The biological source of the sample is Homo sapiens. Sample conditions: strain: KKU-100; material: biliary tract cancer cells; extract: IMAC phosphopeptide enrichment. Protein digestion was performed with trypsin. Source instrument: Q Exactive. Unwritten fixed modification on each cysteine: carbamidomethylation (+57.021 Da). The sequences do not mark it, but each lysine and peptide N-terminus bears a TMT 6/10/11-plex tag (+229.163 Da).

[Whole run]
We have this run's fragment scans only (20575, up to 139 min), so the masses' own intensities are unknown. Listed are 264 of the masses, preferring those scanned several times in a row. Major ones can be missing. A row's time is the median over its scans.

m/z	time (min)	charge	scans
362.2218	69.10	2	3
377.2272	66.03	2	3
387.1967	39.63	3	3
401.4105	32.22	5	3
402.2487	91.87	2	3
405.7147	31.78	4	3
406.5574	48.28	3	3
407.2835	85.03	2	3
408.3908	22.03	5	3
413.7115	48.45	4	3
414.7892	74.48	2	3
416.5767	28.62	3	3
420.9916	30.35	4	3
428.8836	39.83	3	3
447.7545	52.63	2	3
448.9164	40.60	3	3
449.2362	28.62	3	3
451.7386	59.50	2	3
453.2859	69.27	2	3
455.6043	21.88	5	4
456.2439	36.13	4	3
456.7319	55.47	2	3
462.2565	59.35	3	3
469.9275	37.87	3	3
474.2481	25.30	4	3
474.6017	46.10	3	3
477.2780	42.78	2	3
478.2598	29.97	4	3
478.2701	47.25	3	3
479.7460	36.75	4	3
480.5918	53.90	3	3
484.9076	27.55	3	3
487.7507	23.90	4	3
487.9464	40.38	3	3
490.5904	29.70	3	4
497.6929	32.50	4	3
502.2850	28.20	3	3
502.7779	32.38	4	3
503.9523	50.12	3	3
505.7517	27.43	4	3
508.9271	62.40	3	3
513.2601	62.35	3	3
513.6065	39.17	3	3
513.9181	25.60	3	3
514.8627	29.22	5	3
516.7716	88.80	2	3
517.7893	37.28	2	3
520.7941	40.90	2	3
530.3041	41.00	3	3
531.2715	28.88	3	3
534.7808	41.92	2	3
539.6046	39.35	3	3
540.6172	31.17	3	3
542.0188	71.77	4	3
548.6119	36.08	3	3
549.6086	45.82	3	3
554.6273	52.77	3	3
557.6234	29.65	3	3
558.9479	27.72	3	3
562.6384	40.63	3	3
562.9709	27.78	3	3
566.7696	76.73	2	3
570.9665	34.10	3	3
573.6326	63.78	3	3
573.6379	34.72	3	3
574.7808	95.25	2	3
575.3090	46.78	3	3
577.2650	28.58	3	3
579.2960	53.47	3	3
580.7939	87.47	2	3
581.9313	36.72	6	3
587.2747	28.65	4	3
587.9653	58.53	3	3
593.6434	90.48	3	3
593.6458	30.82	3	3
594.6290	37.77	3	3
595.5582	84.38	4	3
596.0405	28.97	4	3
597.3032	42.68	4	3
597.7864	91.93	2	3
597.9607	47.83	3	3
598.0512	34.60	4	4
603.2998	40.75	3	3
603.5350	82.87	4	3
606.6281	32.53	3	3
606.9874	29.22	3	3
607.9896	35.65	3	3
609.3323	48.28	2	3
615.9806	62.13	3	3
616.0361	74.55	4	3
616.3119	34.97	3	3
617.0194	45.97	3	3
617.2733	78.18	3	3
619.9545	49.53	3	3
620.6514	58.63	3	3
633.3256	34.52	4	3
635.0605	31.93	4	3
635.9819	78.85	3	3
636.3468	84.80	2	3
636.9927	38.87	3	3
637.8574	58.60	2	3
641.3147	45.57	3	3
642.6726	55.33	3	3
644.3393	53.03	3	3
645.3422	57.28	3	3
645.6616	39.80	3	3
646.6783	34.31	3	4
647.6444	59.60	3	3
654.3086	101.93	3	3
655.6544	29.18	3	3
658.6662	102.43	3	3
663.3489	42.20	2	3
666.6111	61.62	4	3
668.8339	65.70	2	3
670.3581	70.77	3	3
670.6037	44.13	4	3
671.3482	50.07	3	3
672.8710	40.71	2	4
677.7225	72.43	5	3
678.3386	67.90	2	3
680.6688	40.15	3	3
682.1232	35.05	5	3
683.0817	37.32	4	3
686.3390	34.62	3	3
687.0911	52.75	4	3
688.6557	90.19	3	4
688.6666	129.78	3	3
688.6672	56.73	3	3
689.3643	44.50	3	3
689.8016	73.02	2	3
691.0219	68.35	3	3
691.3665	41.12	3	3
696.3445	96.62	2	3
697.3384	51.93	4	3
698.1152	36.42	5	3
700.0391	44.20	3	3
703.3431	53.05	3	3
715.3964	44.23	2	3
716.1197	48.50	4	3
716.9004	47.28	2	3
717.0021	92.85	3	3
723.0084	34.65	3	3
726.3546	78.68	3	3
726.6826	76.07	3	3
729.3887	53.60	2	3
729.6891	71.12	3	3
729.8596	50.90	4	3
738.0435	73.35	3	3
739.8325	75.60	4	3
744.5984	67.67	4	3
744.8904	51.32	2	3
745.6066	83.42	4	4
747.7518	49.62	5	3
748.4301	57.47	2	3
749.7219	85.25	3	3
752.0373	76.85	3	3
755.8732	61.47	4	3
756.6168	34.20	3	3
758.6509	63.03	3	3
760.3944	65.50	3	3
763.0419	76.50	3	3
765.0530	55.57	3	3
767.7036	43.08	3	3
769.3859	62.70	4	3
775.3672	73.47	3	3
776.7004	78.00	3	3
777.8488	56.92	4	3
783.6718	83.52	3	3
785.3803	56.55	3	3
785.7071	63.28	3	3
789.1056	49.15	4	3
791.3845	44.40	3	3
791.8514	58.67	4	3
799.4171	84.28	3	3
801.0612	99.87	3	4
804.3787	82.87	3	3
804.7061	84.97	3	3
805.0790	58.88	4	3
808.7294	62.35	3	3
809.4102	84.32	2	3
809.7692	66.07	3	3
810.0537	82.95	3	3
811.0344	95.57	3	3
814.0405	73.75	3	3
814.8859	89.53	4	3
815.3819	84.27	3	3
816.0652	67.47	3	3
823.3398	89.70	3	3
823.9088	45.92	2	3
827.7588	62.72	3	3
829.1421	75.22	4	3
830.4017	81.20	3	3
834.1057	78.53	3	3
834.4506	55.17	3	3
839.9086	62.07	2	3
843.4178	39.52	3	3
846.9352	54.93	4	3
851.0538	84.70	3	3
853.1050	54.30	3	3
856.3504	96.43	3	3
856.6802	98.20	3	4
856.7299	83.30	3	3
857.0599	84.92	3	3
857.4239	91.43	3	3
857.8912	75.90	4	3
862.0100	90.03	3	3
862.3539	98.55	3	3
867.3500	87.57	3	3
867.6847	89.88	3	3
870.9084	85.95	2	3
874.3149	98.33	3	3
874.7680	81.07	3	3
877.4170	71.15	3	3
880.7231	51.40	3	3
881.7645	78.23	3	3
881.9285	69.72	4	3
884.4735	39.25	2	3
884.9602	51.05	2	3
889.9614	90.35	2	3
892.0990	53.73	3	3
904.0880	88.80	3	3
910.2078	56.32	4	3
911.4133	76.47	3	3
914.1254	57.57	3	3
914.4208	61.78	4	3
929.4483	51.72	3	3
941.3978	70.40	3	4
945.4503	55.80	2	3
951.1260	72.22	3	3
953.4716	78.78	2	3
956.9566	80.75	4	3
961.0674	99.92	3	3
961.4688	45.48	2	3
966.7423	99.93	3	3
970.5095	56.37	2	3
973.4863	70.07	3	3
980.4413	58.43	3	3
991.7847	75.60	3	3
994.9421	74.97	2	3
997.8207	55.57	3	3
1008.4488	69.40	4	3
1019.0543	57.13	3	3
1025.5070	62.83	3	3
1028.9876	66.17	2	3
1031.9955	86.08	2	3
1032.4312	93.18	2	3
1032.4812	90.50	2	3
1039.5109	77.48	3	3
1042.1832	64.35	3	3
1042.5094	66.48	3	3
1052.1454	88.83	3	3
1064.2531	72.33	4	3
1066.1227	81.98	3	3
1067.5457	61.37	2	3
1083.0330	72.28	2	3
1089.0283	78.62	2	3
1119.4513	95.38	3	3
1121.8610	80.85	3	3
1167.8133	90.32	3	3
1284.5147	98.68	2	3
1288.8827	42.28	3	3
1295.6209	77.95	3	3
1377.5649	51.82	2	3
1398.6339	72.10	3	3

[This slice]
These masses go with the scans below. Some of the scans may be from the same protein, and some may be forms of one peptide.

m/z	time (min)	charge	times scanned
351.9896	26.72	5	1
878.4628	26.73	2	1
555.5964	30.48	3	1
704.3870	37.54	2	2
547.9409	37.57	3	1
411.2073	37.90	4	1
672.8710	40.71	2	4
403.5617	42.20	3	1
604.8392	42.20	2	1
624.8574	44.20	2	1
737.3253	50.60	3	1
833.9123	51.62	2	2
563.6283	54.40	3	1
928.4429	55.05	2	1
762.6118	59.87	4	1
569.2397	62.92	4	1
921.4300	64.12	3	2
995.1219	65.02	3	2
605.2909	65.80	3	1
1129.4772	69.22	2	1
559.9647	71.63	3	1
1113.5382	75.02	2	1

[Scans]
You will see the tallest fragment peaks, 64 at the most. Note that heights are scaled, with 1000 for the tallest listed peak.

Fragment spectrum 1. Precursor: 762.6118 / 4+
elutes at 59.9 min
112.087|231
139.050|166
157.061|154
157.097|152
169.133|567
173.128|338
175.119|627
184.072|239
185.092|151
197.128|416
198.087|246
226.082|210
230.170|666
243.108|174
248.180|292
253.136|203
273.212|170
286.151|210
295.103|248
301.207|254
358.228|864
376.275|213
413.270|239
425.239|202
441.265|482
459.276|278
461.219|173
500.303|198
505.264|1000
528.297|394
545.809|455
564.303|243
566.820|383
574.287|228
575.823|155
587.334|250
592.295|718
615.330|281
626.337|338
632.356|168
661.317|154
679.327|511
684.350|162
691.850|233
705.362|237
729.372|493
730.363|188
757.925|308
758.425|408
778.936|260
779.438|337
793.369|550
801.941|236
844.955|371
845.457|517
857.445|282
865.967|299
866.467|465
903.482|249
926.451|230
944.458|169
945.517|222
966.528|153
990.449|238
Possible identities:
1. AGM[Oxidation]SSNQSISS[Phospho]PVLDAVPRTPS[Phospho]RER (25%)
2. AGM[Oxidation]SSNQS[Phospho]ISSPVLDAVPRTPS[Phospho]RER (25%)
3. AGM[Oxidation]SSNQSIS[Phospho]SPVLDAVPRTPS[Phospho]RER (10%)
4. AGM[Oxidation]SSNQSISS[Phospho]PVLDAVPRT[Phospho]PSRER (5%)
The doubt is over which residue is modified.
Marked peaks for the leading candidate: 112.087 [immonium R-NH3] | 175.119 [y1+] | 230.170 [cleaved tag] | 273.212 [a1+] | 286.151 [y2-H2O+] | 301.207 [b1+] | 358.228 [b2+] | 425.239 [PVLD internal] | 441.265 [b3-CH4SO+] | 505.264 [b3+] | 528.297 [b4-CH4SO+] | 564.303 [a4+] | 574.287 [b4-H2O+] | 575.823 [y10-H3PO4++] | 592.295 [b4+] | 615.330 [b5-CH4SO+] | 626.337 [y5-H3PO4+] | 661.317 [b5-H2O+] | 679.327 [b5+] | 729.372 [b6-CH4SO+] | 793.369 [b6+] | 944.458 [b8-CH4SO+] | 990.449 [b8-H2O+]

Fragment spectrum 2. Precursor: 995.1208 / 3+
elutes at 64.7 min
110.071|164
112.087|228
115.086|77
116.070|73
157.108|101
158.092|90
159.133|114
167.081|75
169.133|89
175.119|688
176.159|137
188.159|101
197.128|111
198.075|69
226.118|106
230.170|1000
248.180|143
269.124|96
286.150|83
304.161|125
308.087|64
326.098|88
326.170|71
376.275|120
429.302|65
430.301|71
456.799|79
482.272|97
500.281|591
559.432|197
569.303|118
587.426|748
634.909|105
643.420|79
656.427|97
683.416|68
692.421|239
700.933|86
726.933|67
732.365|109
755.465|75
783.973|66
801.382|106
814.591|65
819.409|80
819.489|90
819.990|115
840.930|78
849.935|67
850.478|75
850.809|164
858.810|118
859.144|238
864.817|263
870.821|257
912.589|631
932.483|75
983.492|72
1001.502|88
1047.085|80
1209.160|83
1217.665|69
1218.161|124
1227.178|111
Possible identities:
1. KPIDSLRDS[Phospho]RS[Phospho]LS[Phospho]YS[Phospho]PVER (60%)
2. KPIDS[Phospho]LRDS[Phospho]RS[Phospho]LSYS[Phospho]PVER (30%)
The doubt is over which residue is modified.
Marked peaks for the leading candidate: 112.087 [immonium R-NH3] | 157.108 [y1-H2O+] | 158.092 [y1-NH3+] | 169.133 [PV-CO internal] | 175.119 [y1+] | 197.128 [PV internal] | 230.170 [cleaved tag] | 286.150 [y2-H2O+] | 304.161 [y2+] | 326.170 [PID internal] | 456.799 [b4++] | 482.272 [y4-H2O+] | 500.281 [y4+] | 559.432 [a1+] | 569.303 [y5-H3PO4+] | 587.426 [b1+] | 634.909 [b7++] | 683.416 [b8-H2O++] | 692.421 [b8++] | 726.933 [b9-H3PO4++] | 732.365 [y6-H3PO4+] | 912.589 [b4+]

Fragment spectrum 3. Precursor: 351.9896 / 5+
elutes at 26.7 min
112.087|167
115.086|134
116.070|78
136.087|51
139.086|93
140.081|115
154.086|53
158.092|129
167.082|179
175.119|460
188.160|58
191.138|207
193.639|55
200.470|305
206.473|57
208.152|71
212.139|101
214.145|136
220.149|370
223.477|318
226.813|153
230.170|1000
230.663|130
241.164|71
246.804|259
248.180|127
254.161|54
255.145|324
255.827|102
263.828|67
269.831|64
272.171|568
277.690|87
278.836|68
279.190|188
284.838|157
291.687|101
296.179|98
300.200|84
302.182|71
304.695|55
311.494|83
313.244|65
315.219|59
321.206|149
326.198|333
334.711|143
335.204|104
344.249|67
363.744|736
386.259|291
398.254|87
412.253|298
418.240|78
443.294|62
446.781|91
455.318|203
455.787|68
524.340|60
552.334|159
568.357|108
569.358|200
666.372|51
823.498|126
Possible identities:
1. RGRS[Phospho]PS[Phospho]PKPR (99%)
Marked peaks: 112.087 [immonium R-NH3] | 158.092 [y1-NH3+] | 175.119 [y1+] | 193.639 [b1++] | 200.470 [b3+++] | 230.170 [cleaved tag] | 254.161 [y2-H2O+] | 255.145 [y2-NH3+] | 272.171 [y2+] | 291.687 [b3-NH3++] | 300.200 [b3++] | 315.219 [y3++] | 334.711 [b4-H3PO4++] | 363.744 [y4++] | 398.254 [y5-H3PO4++] | 443.294 [b2+] | 446.781 [y6-H3PO4++]

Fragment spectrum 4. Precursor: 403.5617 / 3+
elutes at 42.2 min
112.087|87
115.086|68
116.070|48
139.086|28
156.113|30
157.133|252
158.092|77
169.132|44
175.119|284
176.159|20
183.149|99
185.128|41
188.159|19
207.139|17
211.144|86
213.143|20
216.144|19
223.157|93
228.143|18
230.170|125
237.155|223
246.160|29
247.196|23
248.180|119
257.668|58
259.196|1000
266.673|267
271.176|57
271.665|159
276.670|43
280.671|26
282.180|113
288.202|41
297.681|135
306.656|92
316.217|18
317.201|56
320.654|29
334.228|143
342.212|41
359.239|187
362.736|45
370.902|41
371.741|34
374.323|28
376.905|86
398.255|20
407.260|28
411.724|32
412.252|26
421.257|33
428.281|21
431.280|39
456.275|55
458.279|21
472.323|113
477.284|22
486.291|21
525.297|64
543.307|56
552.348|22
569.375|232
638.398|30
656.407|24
Possible identities:
1. SRS[Phospho]PLAIR (99%)
Marked peaks: 112.087 [immonium R-NH3] | 158.092 [y1-NH3+] | 175.119 [y1+] | 230.170 [cleaved tag] | 237.155 [b2++] | 271.176 [y2-NH3+] | 271.665 [b3-H3PO4++] | 282.180 [PLA internal] | 288.202 [y2+] | 317.201 [b1+] | 320.654 [b3++] | 342.212 [y3-NH3+] | 359.239 [y3+] | 370.902 [precursor-H3PO4+++] | 412.252 [b6-H3PO4++] | 456.275 [b2-NH3+] | 472.323 [y4+] | 552.348 [y5-NH3+] | 569.375 [y5+] | 638.398 [y6-H3PO4+]

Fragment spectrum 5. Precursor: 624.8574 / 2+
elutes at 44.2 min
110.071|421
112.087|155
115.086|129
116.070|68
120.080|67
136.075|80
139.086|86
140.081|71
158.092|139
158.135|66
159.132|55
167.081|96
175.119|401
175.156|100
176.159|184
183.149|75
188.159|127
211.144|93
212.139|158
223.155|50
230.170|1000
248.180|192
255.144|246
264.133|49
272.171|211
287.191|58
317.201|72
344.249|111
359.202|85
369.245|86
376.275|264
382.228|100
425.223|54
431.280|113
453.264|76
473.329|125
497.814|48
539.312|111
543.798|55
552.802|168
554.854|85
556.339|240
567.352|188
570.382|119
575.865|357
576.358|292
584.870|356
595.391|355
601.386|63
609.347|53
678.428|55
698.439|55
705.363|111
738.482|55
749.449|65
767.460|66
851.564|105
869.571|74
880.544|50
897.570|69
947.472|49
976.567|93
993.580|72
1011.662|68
Possible identities:
1. SRT[Phospho]PLLPR (99%)
Marked peaks: 112.087 [immonium R-NH3] | 158.092 [y1-NH3+] | 175.119 [y1+] | 230.170 [cleaved tag] | 255.144 [y2-NH3+] | 272.171 [y2+] | 317.201 [b1+] | 556.339 [b3-H3PO4+] | 575.865 [precursor-H3PO4++] | 595.391 [y5+] | 678.428 [y6-H3PO4+]

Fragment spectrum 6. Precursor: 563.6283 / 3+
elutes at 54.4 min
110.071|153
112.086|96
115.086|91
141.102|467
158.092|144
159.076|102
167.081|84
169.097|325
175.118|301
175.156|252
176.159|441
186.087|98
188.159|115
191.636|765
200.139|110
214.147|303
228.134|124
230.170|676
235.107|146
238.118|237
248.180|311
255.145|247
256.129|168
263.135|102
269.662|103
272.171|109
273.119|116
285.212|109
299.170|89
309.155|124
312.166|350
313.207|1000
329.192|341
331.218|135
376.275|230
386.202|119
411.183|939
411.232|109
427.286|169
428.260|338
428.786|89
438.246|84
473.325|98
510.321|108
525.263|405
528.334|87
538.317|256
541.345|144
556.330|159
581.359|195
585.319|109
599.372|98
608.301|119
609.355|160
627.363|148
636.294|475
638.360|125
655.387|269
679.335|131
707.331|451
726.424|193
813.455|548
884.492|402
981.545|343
Possible identities:
1. T[Phospho]PQAPASANLVGPR isolated at M+1 (99%)
Marked peaks: 112.086 [immonium R-NH3] | 141.102 [AP-CO internal] | 158.092 [y1-NH3+] | 159.076 [AS internal] | 169.097 [AP internal] | 175.118 [y1+] | 186.087 [AN internal] | 200.139 [NL-CO internal] | 228.134 [NL internal] | 230.170 [cleaved tag] | 238.118 [PAS-H2O internal] | 255.145 [y2-NH3+] | 256.129 [PAS internal] | 272.171 [y2+] | 273.119 [SAN internal] | 299.170 [ANL internal] | 312.166 [y3-NH3+] | 329.192 [y3+] | 386.202 [SANL internal] | 411.183 [b1+] | 411.232 [y4-NH3+] | 428.260 [y4+] | 538.317 [b3-H3PO4+] | 541.345 [y5+] | 608.301 [a3+] | 609.355 [b4-H3PO4+] | 636.294 [b3+] | 638.360 [y6-NH3+] | 655.387 [y6+] | 679.335 [a4+] | 707.331 [b4+] | 726.424 [y7+] | 813.455 [y8+] | 884.492 [y9+] | 981.545 [y10+]

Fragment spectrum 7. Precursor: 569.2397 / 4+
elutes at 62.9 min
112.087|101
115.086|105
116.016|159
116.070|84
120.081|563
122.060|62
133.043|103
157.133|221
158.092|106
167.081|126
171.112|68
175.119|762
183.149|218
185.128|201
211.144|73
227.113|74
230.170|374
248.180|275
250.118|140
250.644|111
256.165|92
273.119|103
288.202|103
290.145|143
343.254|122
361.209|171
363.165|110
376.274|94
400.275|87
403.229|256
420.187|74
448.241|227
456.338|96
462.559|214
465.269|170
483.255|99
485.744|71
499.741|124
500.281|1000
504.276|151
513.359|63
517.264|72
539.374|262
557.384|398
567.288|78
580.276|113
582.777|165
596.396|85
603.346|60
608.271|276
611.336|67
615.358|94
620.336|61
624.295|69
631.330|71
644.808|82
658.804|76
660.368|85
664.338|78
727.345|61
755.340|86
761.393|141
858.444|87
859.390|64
Possible identities:
1. MSCFSRPS[Phospho]M[Oxidation]SPT[Phospho]PLDR (35%)
2. MSCFSRPSM[Oxidation]S[Phospho]PT[Phospho]PLDR (30%)
3. MSCFSRPS[Phospho]M[Oxidation]S[Phospho]PTPLDR (30%)
The doubt is over which residue is modified.
Marked peaks for the leading candidate: 112.087 [immonium R-NH3] | 120.081 [immonium F] | 133.043 [immonium C(cam)] | 158.092 [y1-NH3+] | 175.119 [y1+] | 183.149 [PL-CO internal] | 211.144 [PL internal] | 230.170 [cleaved tag] | 250.644 [y4++] | 273.119 [y2-NH3+] | 290.145 [y2+] | 361.209 [b1+] | 403.229 [y3+] | 448.241 [b2+] | 483.255 [y4-NH3+] | 499.741 [b6++] | 500.281 [y4+] | 580.276 [a3+] | 582.777 [b8-H3PO4++] | 608.271 [b3+] | 727.345 [a4+] | 755.340 [b4+]

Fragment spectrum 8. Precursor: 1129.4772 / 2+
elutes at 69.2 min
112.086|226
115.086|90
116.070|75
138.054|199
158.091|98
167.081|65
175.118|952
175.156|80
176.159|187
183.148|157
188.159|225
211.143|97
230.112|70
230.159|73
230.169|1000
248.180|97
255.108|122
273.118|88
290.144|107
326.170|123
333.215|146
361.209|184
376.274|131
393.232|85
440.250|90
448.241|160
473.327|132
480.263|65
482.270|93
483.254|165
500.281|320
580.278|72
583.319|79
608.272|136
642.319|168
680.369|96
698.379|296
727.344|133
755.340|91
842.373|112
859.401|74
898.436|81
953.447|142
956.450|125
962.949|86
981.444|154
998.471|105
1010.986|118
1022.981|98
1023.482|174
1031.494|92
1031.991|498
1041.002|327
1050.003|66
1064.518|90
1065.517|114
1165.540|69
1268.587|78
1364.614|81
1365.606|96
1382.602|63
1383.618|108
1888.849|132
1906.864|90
Possible identities:
1. MSCFSRPS[Phospho]MSPT[Phospho]PLDR (45%)
2. MSCFSRPSMS[Phospho]PT[Phospho]PLDR (30%)
3. MSCFSRPS[Phospho]MS[Phospho]PTPLDR (25%)
The doubt is over which residue is modified.
Marked peaks for the leading candidate: 112.086 [immonium R-NH3] | 158.091 [y1-NH3+] | 175.118 [y1+] | 230.169 [cleaved tag] | 273.118 [y2-NH3+] | 290.144 [y2+] | 326.170 [PLD internal] | 333.215 [a1+] | 361.209 [b1+] | 448.241 [b2+] | 482.270 [y4-H2O+] | 483.254 [y4-NH3+] | 500.281 [y4+] | 580.278 [a3+] | 583.319 [y5-H3PO4+] | 608.272 [b3+] | 680.369 [y6-H3PO4+] | 727.344 [a4+] | 755.340 [b4+] | 842.373 [b5+] | 898.436 [y8-H3PO4+] | 981.444 [b6-NH3+] | 998.471 [b6+]

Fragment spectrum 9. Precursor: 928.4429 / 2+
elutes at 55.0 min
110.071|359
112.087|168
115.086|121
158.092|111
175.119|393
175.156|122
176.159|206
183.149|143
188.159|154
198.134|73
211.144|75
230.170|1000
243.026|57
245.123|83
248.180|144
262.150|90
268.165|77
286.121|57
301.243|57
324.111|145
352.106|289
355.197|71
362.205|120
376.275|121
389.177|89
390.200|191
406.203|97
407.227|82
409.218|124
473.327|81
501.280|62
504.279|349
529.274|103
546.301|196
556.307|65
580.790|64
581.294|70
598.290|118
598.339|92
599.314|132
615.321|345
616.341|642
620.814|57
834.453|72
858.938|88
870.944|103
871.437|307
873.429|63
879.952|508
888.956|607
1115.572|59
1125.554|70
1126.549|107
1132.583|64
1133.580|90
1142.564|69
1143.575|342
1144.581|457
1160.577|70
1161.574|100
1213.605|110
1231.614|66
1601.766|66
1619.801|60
Possible identities:
1. CRS[Phospho]PGMLEPLGSSR (99%)
Marked peaks: 112.087 [immonium R-NH3] | 158.092 [y1-NH3+] | 175.119 [y1+] | 230.170 [cleaved tag] | 245.123 [y2-NH3+] | 262.150 [y2+] | 268.165 [PLG internal] | 286.121 [PGM internal] | 355.197 [PLGS internal] | 362.205 [a1+] | 389.177 [y4-NH3+] | 390.200 [b1+] | 406.203 [y4+] | 501.280 [y5-H2O+] | 529.274 [b2-NH3+] | 546.301 [b2+] | 599.314 [y6-NH3+] | 615.321 [b3-H3PO4+] | 616.341 [y6+] | 1126.549 [y11-NH3+] | 1142.564 [b8-H3PO4+] | 1143.575 [y11+] | 1144.581 [y11+ isotope]

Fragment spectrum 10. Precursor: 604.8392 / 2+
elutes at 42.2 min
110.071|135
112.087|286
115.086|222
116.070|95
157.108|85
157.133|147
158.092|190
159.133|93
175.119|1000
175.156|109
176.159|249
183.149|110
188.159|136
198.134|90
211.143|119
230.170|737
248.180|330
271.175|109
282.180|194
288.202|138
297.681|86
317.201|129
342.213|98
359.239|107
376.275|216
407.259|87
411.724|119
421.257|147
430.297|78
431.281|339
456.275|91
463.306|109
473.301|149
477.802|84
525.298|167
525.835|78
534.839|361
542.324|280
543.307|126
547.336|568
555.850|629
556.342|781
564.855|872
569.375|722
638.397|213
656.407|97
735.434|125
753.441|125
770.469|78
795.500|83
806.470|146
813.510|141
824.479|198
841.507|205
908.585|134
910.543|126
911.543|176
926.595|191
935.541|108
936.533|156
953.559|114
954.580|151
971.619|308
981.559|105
The same neutral mass as scan 4, at another charge and at about the same time. The peaks in common include scan 4's b1+, y1+, y2+, y3+ and y5+.
Possible identities:
1. SRS[Phospho]PLAIR (99%)
Marked peaks: 112.087 [immonium R-NH3] | 157.108 [y1-H2O+] | 158.092 [y1-NH3+] | 175.119 [y1+] | 230.170 [cleaved tag] | 271.175 [y2-NH3+] | 282.180 [PLA internal] | 288.202 [y2+] | 317.201 [b1+] | 342.213 [y3-NH3+] | 359.239 [y3+] | 456.275 [b2-NH3+] | 473.301 [b2+] | 542.324 [b3-H3PO4+] | 555.850 [precursor-H3PO4++] | 569.375 [y5+] | 638.397 [y6-H3PO4+]

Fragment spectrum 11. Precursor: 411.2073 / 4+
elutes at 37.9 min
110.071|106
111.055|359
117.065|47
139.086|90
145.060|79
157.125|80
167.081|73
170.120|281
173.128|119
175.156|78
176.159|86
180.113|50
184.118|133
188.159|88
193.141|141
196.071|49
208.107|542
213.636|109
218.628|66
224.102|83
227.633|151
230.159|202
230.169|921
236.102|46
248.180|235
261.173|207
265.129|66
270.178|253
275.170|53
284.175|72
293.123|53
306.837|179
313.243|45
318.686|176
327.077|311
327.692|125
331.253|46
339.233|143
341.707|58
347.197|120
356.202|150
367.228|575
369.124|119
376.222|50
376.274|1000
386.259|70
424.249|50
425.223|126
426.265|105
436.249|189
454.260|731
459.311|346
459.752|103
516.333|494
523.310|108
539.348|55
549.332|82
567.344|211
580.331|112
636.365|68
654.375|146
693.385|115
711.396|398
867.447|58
Possible identities:
1. HSLSGSS[Phospho]PGM[Oxidation]K (85%)
2. HSLSGS[Phospho]SPGM[Oxidation]K (15%)
The doubt is over which residue is modified.
Marked peaks for the leading candidate: 110.071 [immonium H] | 117.065 [SG-CO internal] | 145.060 [SG internal] | 184.118 [b1++] | 218.628 [b2-H2O++] | 227.633 [b2++] | 230.169 [cleaved tag] | 275.170 [b3-H2O++] | 284.175 [b3++] | 318.686 [b4-H2O++] | 327.692 [b4++] | 339.233 [a1+] | 347.197 [b5-H2O++] | 356.202 [b5++] | 367.228 [b1+] | 376.274 [y1+] | 426.265 [a2+] | 436.249 [b2-H2O+] | 454.260 [b2+] | 459.311 [y2-CH4SO+] | 516.333 [y3-CH4SO+] | 523.310 [y2+] | 539.348 [a3+] | 549.332 [b3-H2O+] | 567.344 [b3+] | 580.331 [y3+] | 636.365 [b4-H2O+] | 654.375 [b4+] | 693.385 [b5-H2O+] | 711.396 [b5+] | 867.447 [b7-H3PO4+]

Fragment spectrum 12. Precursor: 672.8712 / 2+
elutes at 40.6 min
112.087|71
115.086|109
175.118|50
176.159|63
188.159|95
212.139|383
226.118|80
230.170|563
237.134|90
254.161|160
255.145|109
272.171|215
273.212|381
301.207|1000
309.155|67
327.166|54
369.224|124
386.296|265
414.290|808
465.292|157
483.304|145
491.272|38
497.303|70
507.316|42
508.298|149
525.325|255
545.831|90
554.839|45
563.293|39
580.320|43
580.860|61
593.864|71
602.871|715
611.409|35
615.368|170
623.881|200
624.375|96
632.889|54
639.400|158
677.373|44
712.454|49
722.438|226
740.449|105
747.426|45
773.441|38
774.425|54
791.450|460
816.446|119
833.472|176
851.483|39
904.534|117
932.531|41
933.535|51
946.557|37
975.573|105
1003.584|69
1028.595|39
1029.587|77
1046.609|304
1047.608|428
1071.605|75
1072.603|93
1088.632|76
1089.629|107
Possible identities:
1. ALPQT[Phospho]PRPR (99%)
Marked peaks: 112.087 [immonium R-NH3] | 175.118 [y1+] | 230.170 [cleaved tag] | 254.161 [y2-H2O+] | 255.145 [y2-NH3+] | 272.171 [y2+] | 273.212 [a1+] | 301.207 [b1+] | 386.296 [a2+] | 414.290 [b2+] | 507.316 [y4-H2O+] | 508.298 [y4-NH3+] | 525.325 [y4+] | 611.409 [a4+] | 623.881 [precursor-H3PO4++] | 639.400 [b4+] | 722.438 [b5-H3PO4+] | 833.472 [y7-H3PO4+] | 946.557 [y8-H3PO4+]

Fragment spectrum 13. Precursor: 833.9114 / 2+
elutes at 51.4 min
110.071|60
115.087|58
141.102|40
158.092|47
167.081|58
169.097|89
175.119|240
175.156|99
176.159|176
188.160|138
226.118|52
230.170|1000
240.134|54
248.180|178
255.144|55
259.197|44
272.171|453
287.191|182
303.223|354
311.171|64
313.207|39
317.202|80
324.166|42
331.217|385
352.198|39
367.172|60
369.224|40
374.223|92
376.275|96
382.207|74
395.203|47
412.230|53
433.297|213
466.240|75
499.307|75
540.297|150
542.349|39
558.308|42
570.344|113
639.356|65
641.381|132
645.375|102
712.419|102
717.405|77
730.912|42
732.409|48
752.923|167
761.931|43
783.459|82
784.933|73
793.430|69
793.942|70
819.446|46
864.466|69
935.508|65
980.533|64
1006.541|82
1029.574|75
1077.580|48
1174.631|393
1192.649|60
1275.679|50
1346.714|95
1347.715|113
Possible identities:
1. TPAAAAAM[Oxidation]NLAS[Phospho]PR (99%)
Marked peaks: 158.092 [y1-NH3+] | 175.119 [y1+] | 230.170 [cleaved tag] | 240.134 [PAA internal] | 255.144 [y2-NH3+] | 272.171 [y2+] | 303.223 [a1+] | 311.171 [PAAA internal] | 331.217 [b1+] | 382.207 [PAAAA internal] | 412.230 [y4-H3PO4+] | 499.307 [b3+] | 542.349 [a4+] | 570.344 [b4+] | 639.356 [y6-H3PO4+] | 641.381 [b5+] | 712.419 [b6+] | 783.459 [b7+] | 980.533 [b9-CH4SO+]

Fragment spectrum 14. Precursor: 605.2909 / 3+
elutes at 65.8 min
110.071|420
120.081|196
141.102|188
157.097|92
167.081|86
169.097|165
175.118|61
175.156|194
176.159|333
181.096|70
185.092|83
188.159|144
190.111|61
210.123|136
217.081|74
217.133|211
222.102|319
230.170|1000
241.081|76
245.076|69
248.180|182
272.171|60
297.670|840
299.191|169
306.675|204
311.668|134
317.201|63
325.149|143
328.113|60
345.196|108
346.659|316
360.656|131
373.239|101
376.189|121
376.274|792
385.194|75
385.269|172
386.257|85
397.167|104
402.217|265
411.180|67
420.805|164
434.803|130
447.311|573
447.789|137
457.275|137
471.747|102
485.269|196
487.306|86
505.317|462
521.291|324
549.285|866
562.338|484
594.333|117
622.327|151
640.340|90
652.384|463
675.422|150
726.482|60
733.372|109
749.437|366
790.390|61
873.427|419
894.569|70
Possible identities:
1. S[Phospho]WHEESPFEK (98%)
Marked peaks: 110.071 [immonium H] | 120.081 [immonium F] | 230.170 [cleaved tag] | 311.668 [b3-H3PO4++] | 360.656 [b3++] | 376.189 [b4-H3PO4++] | 376.274 [y1+] | 397.167 [b1+] | 485.269 [b2-H3PO4+] | 487.306 [y2-H2O+] | 505.317 [y2+] | 622.327 [b3-H3PO4+] | 652.384 [y3+] | 749.437 [y4+]

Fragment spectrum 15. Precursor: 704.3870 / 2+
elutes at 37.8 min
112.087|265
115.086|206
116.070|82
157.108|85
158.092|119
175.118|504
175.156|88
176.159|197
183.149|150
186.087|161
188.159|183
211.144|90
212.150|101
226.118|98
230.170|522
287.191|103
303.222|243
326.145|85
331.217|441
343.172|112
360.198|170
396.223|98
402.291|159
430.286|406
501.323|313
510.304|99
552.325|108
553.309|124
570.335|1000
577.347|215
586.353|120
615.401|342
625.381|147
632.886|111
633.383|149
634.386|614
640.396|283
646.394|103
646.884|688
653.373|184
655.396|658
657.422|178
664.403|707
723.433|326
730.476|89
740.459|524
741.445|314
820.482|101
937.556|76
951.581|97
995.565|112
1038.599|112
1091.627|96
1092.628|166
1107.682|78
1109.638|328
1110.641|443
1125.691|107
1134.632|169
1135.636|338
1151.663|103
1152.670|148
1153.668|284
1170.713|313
Possible identities:
1. TVART[Phospho]PLGQR (99%)
Marked peaks: 112.087 [immonium R-NH3] | 157.108 [y1-H2O+] | 158.092 [y1-NH3+] | 175.118 [y1+] | 230.170 [cleaved tag] | 303.222 [a1+] | 331.217 [b1+] | 343.172 [y3-NH3+] | 360.198 [y3+] | 396.223 [PLGQ internal] | 402.291 [a2+] | 430.286 [b2+] | 501.323 [b3+] | 570.335 [y5+] | 640.396 [b4-NH3+] | 653.373 [y6-H3PO4+] | 655.396 [precursor-H3PO4++] | 657.422 [b4+] | 740.459 [b5-H3PO4+]

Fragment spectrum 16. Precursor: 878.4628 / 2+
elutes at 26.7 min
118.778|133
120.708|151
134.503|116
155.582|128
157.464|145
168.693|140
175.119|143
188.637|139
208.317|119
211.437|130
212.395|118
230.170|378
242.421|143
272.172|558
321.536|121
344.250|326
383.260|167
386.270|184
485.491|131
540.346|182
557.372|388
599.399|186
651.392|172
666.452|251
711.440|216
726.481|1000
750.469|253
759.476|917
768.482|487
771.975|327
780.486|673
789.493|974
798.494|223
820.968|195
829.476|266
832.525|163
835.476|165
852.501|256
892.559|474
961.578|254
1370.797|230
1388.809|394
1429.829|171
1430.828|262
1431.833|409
Possible identities:
1. RGRS[Phospho]PS[Phospho]PKPR (99%)
Marked peaks: 175.119 [y1+] | 230.170 [cleaved tag] | 272.172 [y2+] | 386.270 [b1+] | 599.399 [b3+] | 726.481 [y4+] | 829.476 [precursor-H3PO4++] | 892.559 [y6-H3PO4+]

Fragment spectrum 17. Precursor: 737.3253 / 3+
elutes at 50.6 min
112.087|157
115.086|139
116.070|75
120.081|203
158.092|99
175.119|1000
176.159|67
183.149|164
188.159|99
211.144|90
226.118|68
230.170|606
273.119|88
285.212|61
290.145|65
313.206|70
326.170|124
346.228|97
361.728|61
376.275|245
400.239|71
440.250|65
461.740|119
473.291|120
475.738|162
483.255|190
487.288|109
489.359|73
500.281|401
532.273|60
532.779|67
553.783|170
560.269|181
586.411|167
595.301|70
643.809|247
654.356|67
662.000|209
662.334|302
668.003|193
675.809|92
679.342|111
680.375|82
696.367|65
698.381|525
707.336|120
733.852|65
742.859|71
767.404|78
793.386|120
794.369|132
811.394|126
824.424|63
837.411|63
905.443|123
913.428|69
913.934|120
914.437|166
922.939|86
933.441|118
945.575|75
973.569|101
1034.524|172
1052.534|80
Possible identities:
1. M[Oxidation]SCFSRPSM[Oxidation]S[Phospho]PTPLDR (85%)
Marked peaks: 112.087 [immonium R-NH3] | 120.081 [immonium F] | 158.092 [y1-NH3+] | 175.119 [y1+] | 230.170 [cleaved tag] | 273.119 [y2-NH3+] | 290.145 [y2+] | 326.170 [PLD internal] | 400.239 [b2-CH4SO+] | 483.255 [y4-NH3+] | 500.281 [y4+] | 560.269 [b3-CH4SO+] | 680.375 [y6-H2O+] | 698.381 [y6+] | 707.336 [b4-CH4SO+] | 767.404 [y7-H3PO4+] | 794.369 [b5-CH4SO+] | 914.437 [y8-H3PO4+]

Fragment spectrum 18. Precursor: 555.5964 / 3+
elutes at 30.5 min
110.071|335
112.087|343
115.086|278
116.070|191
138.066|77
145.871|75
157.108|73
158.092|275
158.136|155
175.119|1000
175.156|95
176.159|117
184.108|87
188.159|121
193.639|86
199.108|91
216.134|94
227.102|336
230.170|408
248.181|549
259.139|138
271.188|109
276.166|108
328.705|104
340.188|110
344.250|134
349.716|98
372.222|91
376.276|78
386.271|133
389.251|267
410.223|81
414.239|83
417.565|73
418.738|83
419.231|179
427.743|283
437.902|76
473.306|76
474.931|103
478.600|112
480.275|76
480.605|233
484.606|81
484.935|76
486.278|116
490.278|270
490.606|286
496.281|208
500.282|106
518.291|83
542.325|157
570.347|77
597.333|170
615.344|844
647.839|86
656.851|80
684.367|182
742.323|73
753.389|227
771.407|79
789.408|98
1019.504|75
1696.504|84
Possible identities:
1. RSS[Phospho]RSS[Phospho]PELTR (80%)
2. RS[Phospho]SRSS[Phospho]PELTR (10%)
The doubt is over which residue is modified.
Marked peaks for the leading candidate: 112.087 [immonium R-NH3] | 157.108 [y1-H2O+] | 158.092 [y1-NH3+] | 175.119 [y1+] | 193.639 [b1++] | 230.170 [cleaved tag] | 259.139 [y2-NH3+] | 276.166 [y2+] | 340.188 [PEL internal] | 349.716 [b4-H3PO4++] | 372.222 [y3-NH3+] | 386.271 [b1+] | 389.251 [y3+] | 473.306 [b2+] | 500.282 [y4-H2O+] | 518.291 [y4+] | 542.325 [b3-H3PO4+] | 597.333 [y5-H2O+] | 615.344 [y5+] | 684.367 [y6-H3PO4+] | 771.407 [y7-H3PO4+]

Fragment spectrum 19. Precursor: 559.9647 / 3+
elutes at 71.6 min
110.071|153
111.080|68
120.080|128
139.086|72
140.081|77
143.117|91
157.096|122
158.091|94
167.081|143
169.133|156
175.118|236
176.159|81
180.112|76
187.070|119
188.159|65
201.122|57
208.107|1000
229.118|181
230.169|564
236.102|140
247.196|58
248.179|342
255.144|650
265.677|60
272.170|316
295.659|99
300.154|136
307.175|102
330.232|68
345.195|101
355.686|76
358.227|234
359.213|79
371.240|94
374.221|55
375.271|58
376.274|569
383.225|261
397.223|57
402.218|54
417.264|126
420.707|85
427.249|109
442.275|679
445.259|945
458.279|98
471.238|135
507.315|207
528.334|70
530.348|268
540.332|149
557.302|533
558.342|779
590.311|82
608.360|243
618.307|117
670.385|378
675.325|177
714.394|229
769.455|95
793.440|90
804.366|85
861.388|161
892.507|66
Possible identities:
1. QSISS[Phospho]PVLDAVPR (75%)
2. QSIS[Phospho]SPVLDAVPR (25%)
The doubt is over which residue is modified.
Marked peaks for the leading candidate: 158.091 [y1-NH3+] | 175.118 [y1+] | 187.070 [DA internal] | 201.122 [SI internal] | 229.118 [LD internal] | 230.169 [cleaved tag] | 255.144 [y2-NH3+] | 272.170 [y2+] | 300.154 [LDA internal] | 330.232 [a1+] | 358.227 [b1+] | 371.240 [y3+] | 417.264 [a2+] | 427.249 [b2-H2O+] | 442.275 [y4+] | 445.259 [b2+] | 530.348 [a3+] | 540.332 [b3-H2O+] | 557.302 [y5+] | 558.342 [b3+] | 670.385 [y6+] | 714.394 [b5-H3PO4+] | 769.455 [y7+]

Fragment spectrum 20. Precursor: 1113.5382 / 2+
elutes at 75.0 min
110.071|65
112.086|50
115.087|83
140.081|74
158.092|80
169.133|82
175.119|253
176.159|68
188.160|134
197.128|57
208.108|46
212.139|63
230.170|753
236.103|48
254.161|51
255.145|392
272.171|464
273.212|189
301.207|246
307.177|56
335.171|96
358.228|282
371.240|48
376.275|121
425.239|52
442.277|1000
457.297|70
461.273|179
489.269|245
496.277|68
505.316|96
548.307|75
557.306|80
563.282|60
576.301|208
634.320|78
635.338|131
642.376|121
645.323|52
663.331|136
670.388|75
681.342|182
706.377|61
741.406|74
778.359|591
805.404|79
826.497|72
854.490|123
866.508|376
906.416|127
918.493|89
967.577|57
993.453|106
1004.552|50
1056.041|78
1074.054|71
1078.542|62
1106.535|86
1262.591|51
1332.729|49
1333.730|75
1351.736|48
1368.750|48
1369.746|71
Possible identities:
1. AGMSS[Phospho]N[Deamidated]QSISSPVLDAVPR (40%)
2. AGMSS[Phospho]NQSISSPVLDAVPR isolated at M+1 (20%)
3. AGMSSNQSISS[Phospho]PVLDAVPR isolated at M+1 (15%)
4. AGMSSNQS[Phospho]ISSPVLDAVPR isolated at M+1 (5%)
Marked peaks for the leading candidate: 112.086 [immonium R-NH3] | 158.092 [y1-NH3+] | 169.133 [PV-CO internal] | 175.119 [y1+] | 197.128 [PV internal] | 230.170 [cleaved tag] | 254.161 [y2-H2O+] | 255.145 [y2-NH3+] | 272.171 [y2+] | 273.212 [a1+] | 301.207 [b1+] | 358.228 [b2+] | 371.240 [y3+] | 425.239 [PVLD internal] | 442.277 [y4+] | 461.273 [a3+] | 489.269 [b3+] | 496.277 [PVLDA internal] | 548.307 [a4+] | 557.306 [y5+] | 576.301 [b4+] | 645.323 [b5-H3PO4+] | 670.388 [y6+] | 866.508 [y8+] | 1262.591 [b11-H3PO4+] | 1368.750 [y13+] | 1369.746 [y13+ isotope]

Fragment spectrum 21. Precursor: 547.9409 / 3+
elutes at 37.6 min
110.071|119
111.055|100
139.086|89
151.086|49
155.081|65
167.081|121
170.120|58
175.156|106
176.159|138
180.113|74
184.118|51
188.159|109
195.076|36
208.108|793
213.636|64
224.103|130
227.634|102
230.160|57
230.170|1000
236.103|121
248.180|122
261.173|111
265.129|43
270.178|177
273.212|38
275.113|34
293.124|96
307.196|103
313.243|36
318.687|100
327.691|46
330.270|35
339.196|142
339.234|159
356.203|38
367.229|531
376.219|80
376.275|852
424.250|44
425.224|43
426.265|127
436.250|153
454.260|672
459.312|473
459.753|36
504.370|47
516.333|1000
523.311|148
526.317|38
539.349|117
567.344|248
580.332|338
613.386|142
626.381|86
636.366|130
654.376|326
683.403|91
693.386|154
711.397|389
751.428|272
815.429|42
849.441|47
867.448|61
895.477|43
The same neutral mass as scan 11, in a different charge state and at about the same time. Recurring here: that scan's b3+, b4+, b4++, b5+, b5++, y1+, y2+ and y3+.
Possible identities:
1. HSLSGSS[Phospho]PGM[Oxidation]K (80%)
2. HSLSGS[Phospho]SPGM[Oxidation]K (20%)
The doubt is over which residue is modified.
Marked peaks for the leading candidate: 110.071 [immonium H] | 155.081 [PG internal] | 184.118 [b1++] | 227.634 [b2++] | 230.170 [cleaved tag] | 307.196 [y4-CH4SO++] | 318.687 [b4-H2O++] | 327.691 [b4++] | 339.196 [y4++] | 339.234 [a1+] | 356.203 [b5++] | 367.229 [b1+] | 376.275 [y1+] | 426.265 [a2+] | 436.250 [b2-H2O+] | 454.260 [b2+] | 459.312 [y2-CH4SO+] | 516.333 [y3-CH4SO+] | 523.311 [y2+] | 539.349 [a3+] | 567.344 [b3+] | 580.332 [y3+] | 613.386 [y4-CH4SO+] | 626.381 [a4+] | 636.366 [b4-H2O+] | 654.376 [b4+] | 683.403 [a5+] | 693.386 [b5-H2O+] | 711.397 [b5+] | 867.448 [b7-H3PO4+]

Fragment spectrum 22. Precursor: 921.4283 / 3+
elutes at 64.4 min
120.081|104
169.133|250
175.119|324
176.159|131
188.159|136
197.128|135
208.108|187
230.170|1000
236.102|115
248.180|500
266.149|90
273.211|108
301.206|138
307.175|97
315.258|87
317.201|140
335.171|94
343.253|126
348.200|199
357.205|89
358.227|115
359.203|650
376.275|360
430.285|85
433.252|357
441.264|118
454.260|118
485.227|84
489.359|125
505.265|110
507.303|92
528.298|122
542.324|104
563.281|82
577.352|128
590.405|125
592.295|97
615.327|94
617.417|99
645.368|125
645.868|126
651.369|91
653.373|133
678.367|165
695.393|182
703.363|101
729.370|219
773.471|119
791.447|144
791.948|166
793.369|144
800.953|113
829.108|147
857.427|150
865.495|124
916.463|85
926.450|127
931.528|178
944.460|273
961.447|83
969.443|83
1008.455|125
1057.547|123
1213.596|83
Possible identities:
1. AGM[Oxidation]SSNQSISS[Phospho]PVLDAVPRT[Phospho]PSR (65%)
2. AGM[Oxidation]SSNQSIS[Phospho]SPVLDAVPRT[Phospho]PSR (15%)
3. AGM[Oxidation]SS[Phospho]NQSISSPVLDAVPRT[Phospho]PSR (15%)
The doubt is over which residue is modified.
Marked peaks for the leading candidate: 175.119 [y1+] | 230.170 [cleaved tag] | 273.211 [a1+] | 301.206 [b1+] | 348.200 [y6-H3PO4++] | 358.227 [b2+] | 359.203 [y3+] | 433.252 [y8-H3PO4++] | 441.264 [b3-CH4SO+] | 505.265 [b3+] | 528.298 [b4-CH4SO+] | 592.295 [b4+] | 615.327 [b5-CH4SO+] | 645.368 [y12-H3PO4++] | 645.868 [y12-H3PO4++ isotope] | 695.393 [y6-H3PO4+] | 729.370 [b6-CH4SO+] | 793.369 [b6+] | 857.427 [b7-CH4SO+] | 865.495 [y8-H3PO4+] | 944.460 [b8-CH4SO+] | 1008.455 [b8+] | 1057.547 [b9-CH4SO+]

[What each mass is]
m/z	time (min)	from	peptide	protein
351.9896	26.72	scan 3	RGRS[Phospho]PS[Phospho]PKPR	SRRM2
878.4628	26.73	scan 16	RGRS[Phospho]PS[Phospho]PKPR	SRRM2
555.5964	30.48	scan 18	RSS[Phospho]RSS[Phospho]PELTR (site uncertain)	SRRM2
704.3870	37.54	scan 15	TVART[Phospho]PLGQR	SRRM2
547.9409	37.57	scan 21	HSLSGSS[Phospho]PGM[Oxidation]K (site uncertain)	SRRM2
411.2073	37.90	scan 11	HSLSGSS[Phospho]PGM[Oxidation]K (site uncertain)	SRRM2
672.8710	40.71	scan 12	ALPQT[Phospho]PRPR	SRRM2
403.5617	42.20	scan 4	SRS[Phospho]PLAIR	SRRM2
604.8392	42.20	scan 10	SRS[Phospho]PLAIR	SRRM2
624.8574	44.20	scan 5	SRT[Phospho]PLLPR	SRRM2
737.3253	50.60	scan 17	M[Oxidation]SCFSRPSM[Oxidation]S[Phospho]PTPLDR	SRRM2
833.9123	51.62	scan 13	TPAAAAAM[Oxidation]NLAS[Phospho]PR	SRRM2
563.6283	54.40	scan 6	T[Phospho]PQAPASANLVGPR isolated at M+1	SRRM2
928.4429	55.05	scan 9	CRS[Phospho]PGMLEPLGSSR	SRRM2
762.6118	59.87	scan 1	AGM[Oxidation]SSNQSISS[Phospho]PVLDAVPRTPS[Phospho]RER (only a guess)	SRRM2, if the peptide is right
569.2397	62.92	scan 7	MSCFSRPS[Phospho]M[Oxidation]SPT[Phospho]PLDR (site uncertain)	SRRM2
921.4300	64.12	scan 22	AGM[Oxidation]SSNQSISS[Phospho]PVLDAVPRT[Phospho]PSR (site uncertain)	SRRM2
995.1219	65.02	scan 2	KPIDSLRDS[Phospho]RS[Phospho]LS[Phospho]YS[Phospho]PVER (site uncertain)	SRRM2
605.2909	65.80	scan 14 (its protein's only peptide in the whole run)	S[Phospho]WHEESPFEK	DUSP16 (rests on one peptide)
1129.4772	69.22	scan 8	MSCFSRPS[Phospho]MSPT[Phospho]PLDR (site uncertain)	SRRM2
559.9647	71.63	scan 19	QSISS[Phospho]PVLDAVPR (site uncertain)	SRRM2
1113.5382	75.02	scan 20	AGMSS[Phospho]N[Deamidated]QSISSPVLDAVPR (modification uncertain)	SRRM2

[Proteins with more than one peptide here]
- Scans 2, 3, 4, 5, 6, 7, 8, 9, 10, 11, 12, 13, 15, 16, 17, 18, 19, 20, 21 and 22: 15 peptides of Serine/arginine repetitive matrix protein 2 (SRRM2, Q9UQ35). These scans cover residues 1394-1416, 1457-1467, 1488-1496, 1527-1536, 1689-1699, 1759-1768, 2032-2039, 2044-2051, 2114-2143, 2261-2274, 2329-2342 and 2680-2698 of its 2752 residues. Scan 1 may belong here too.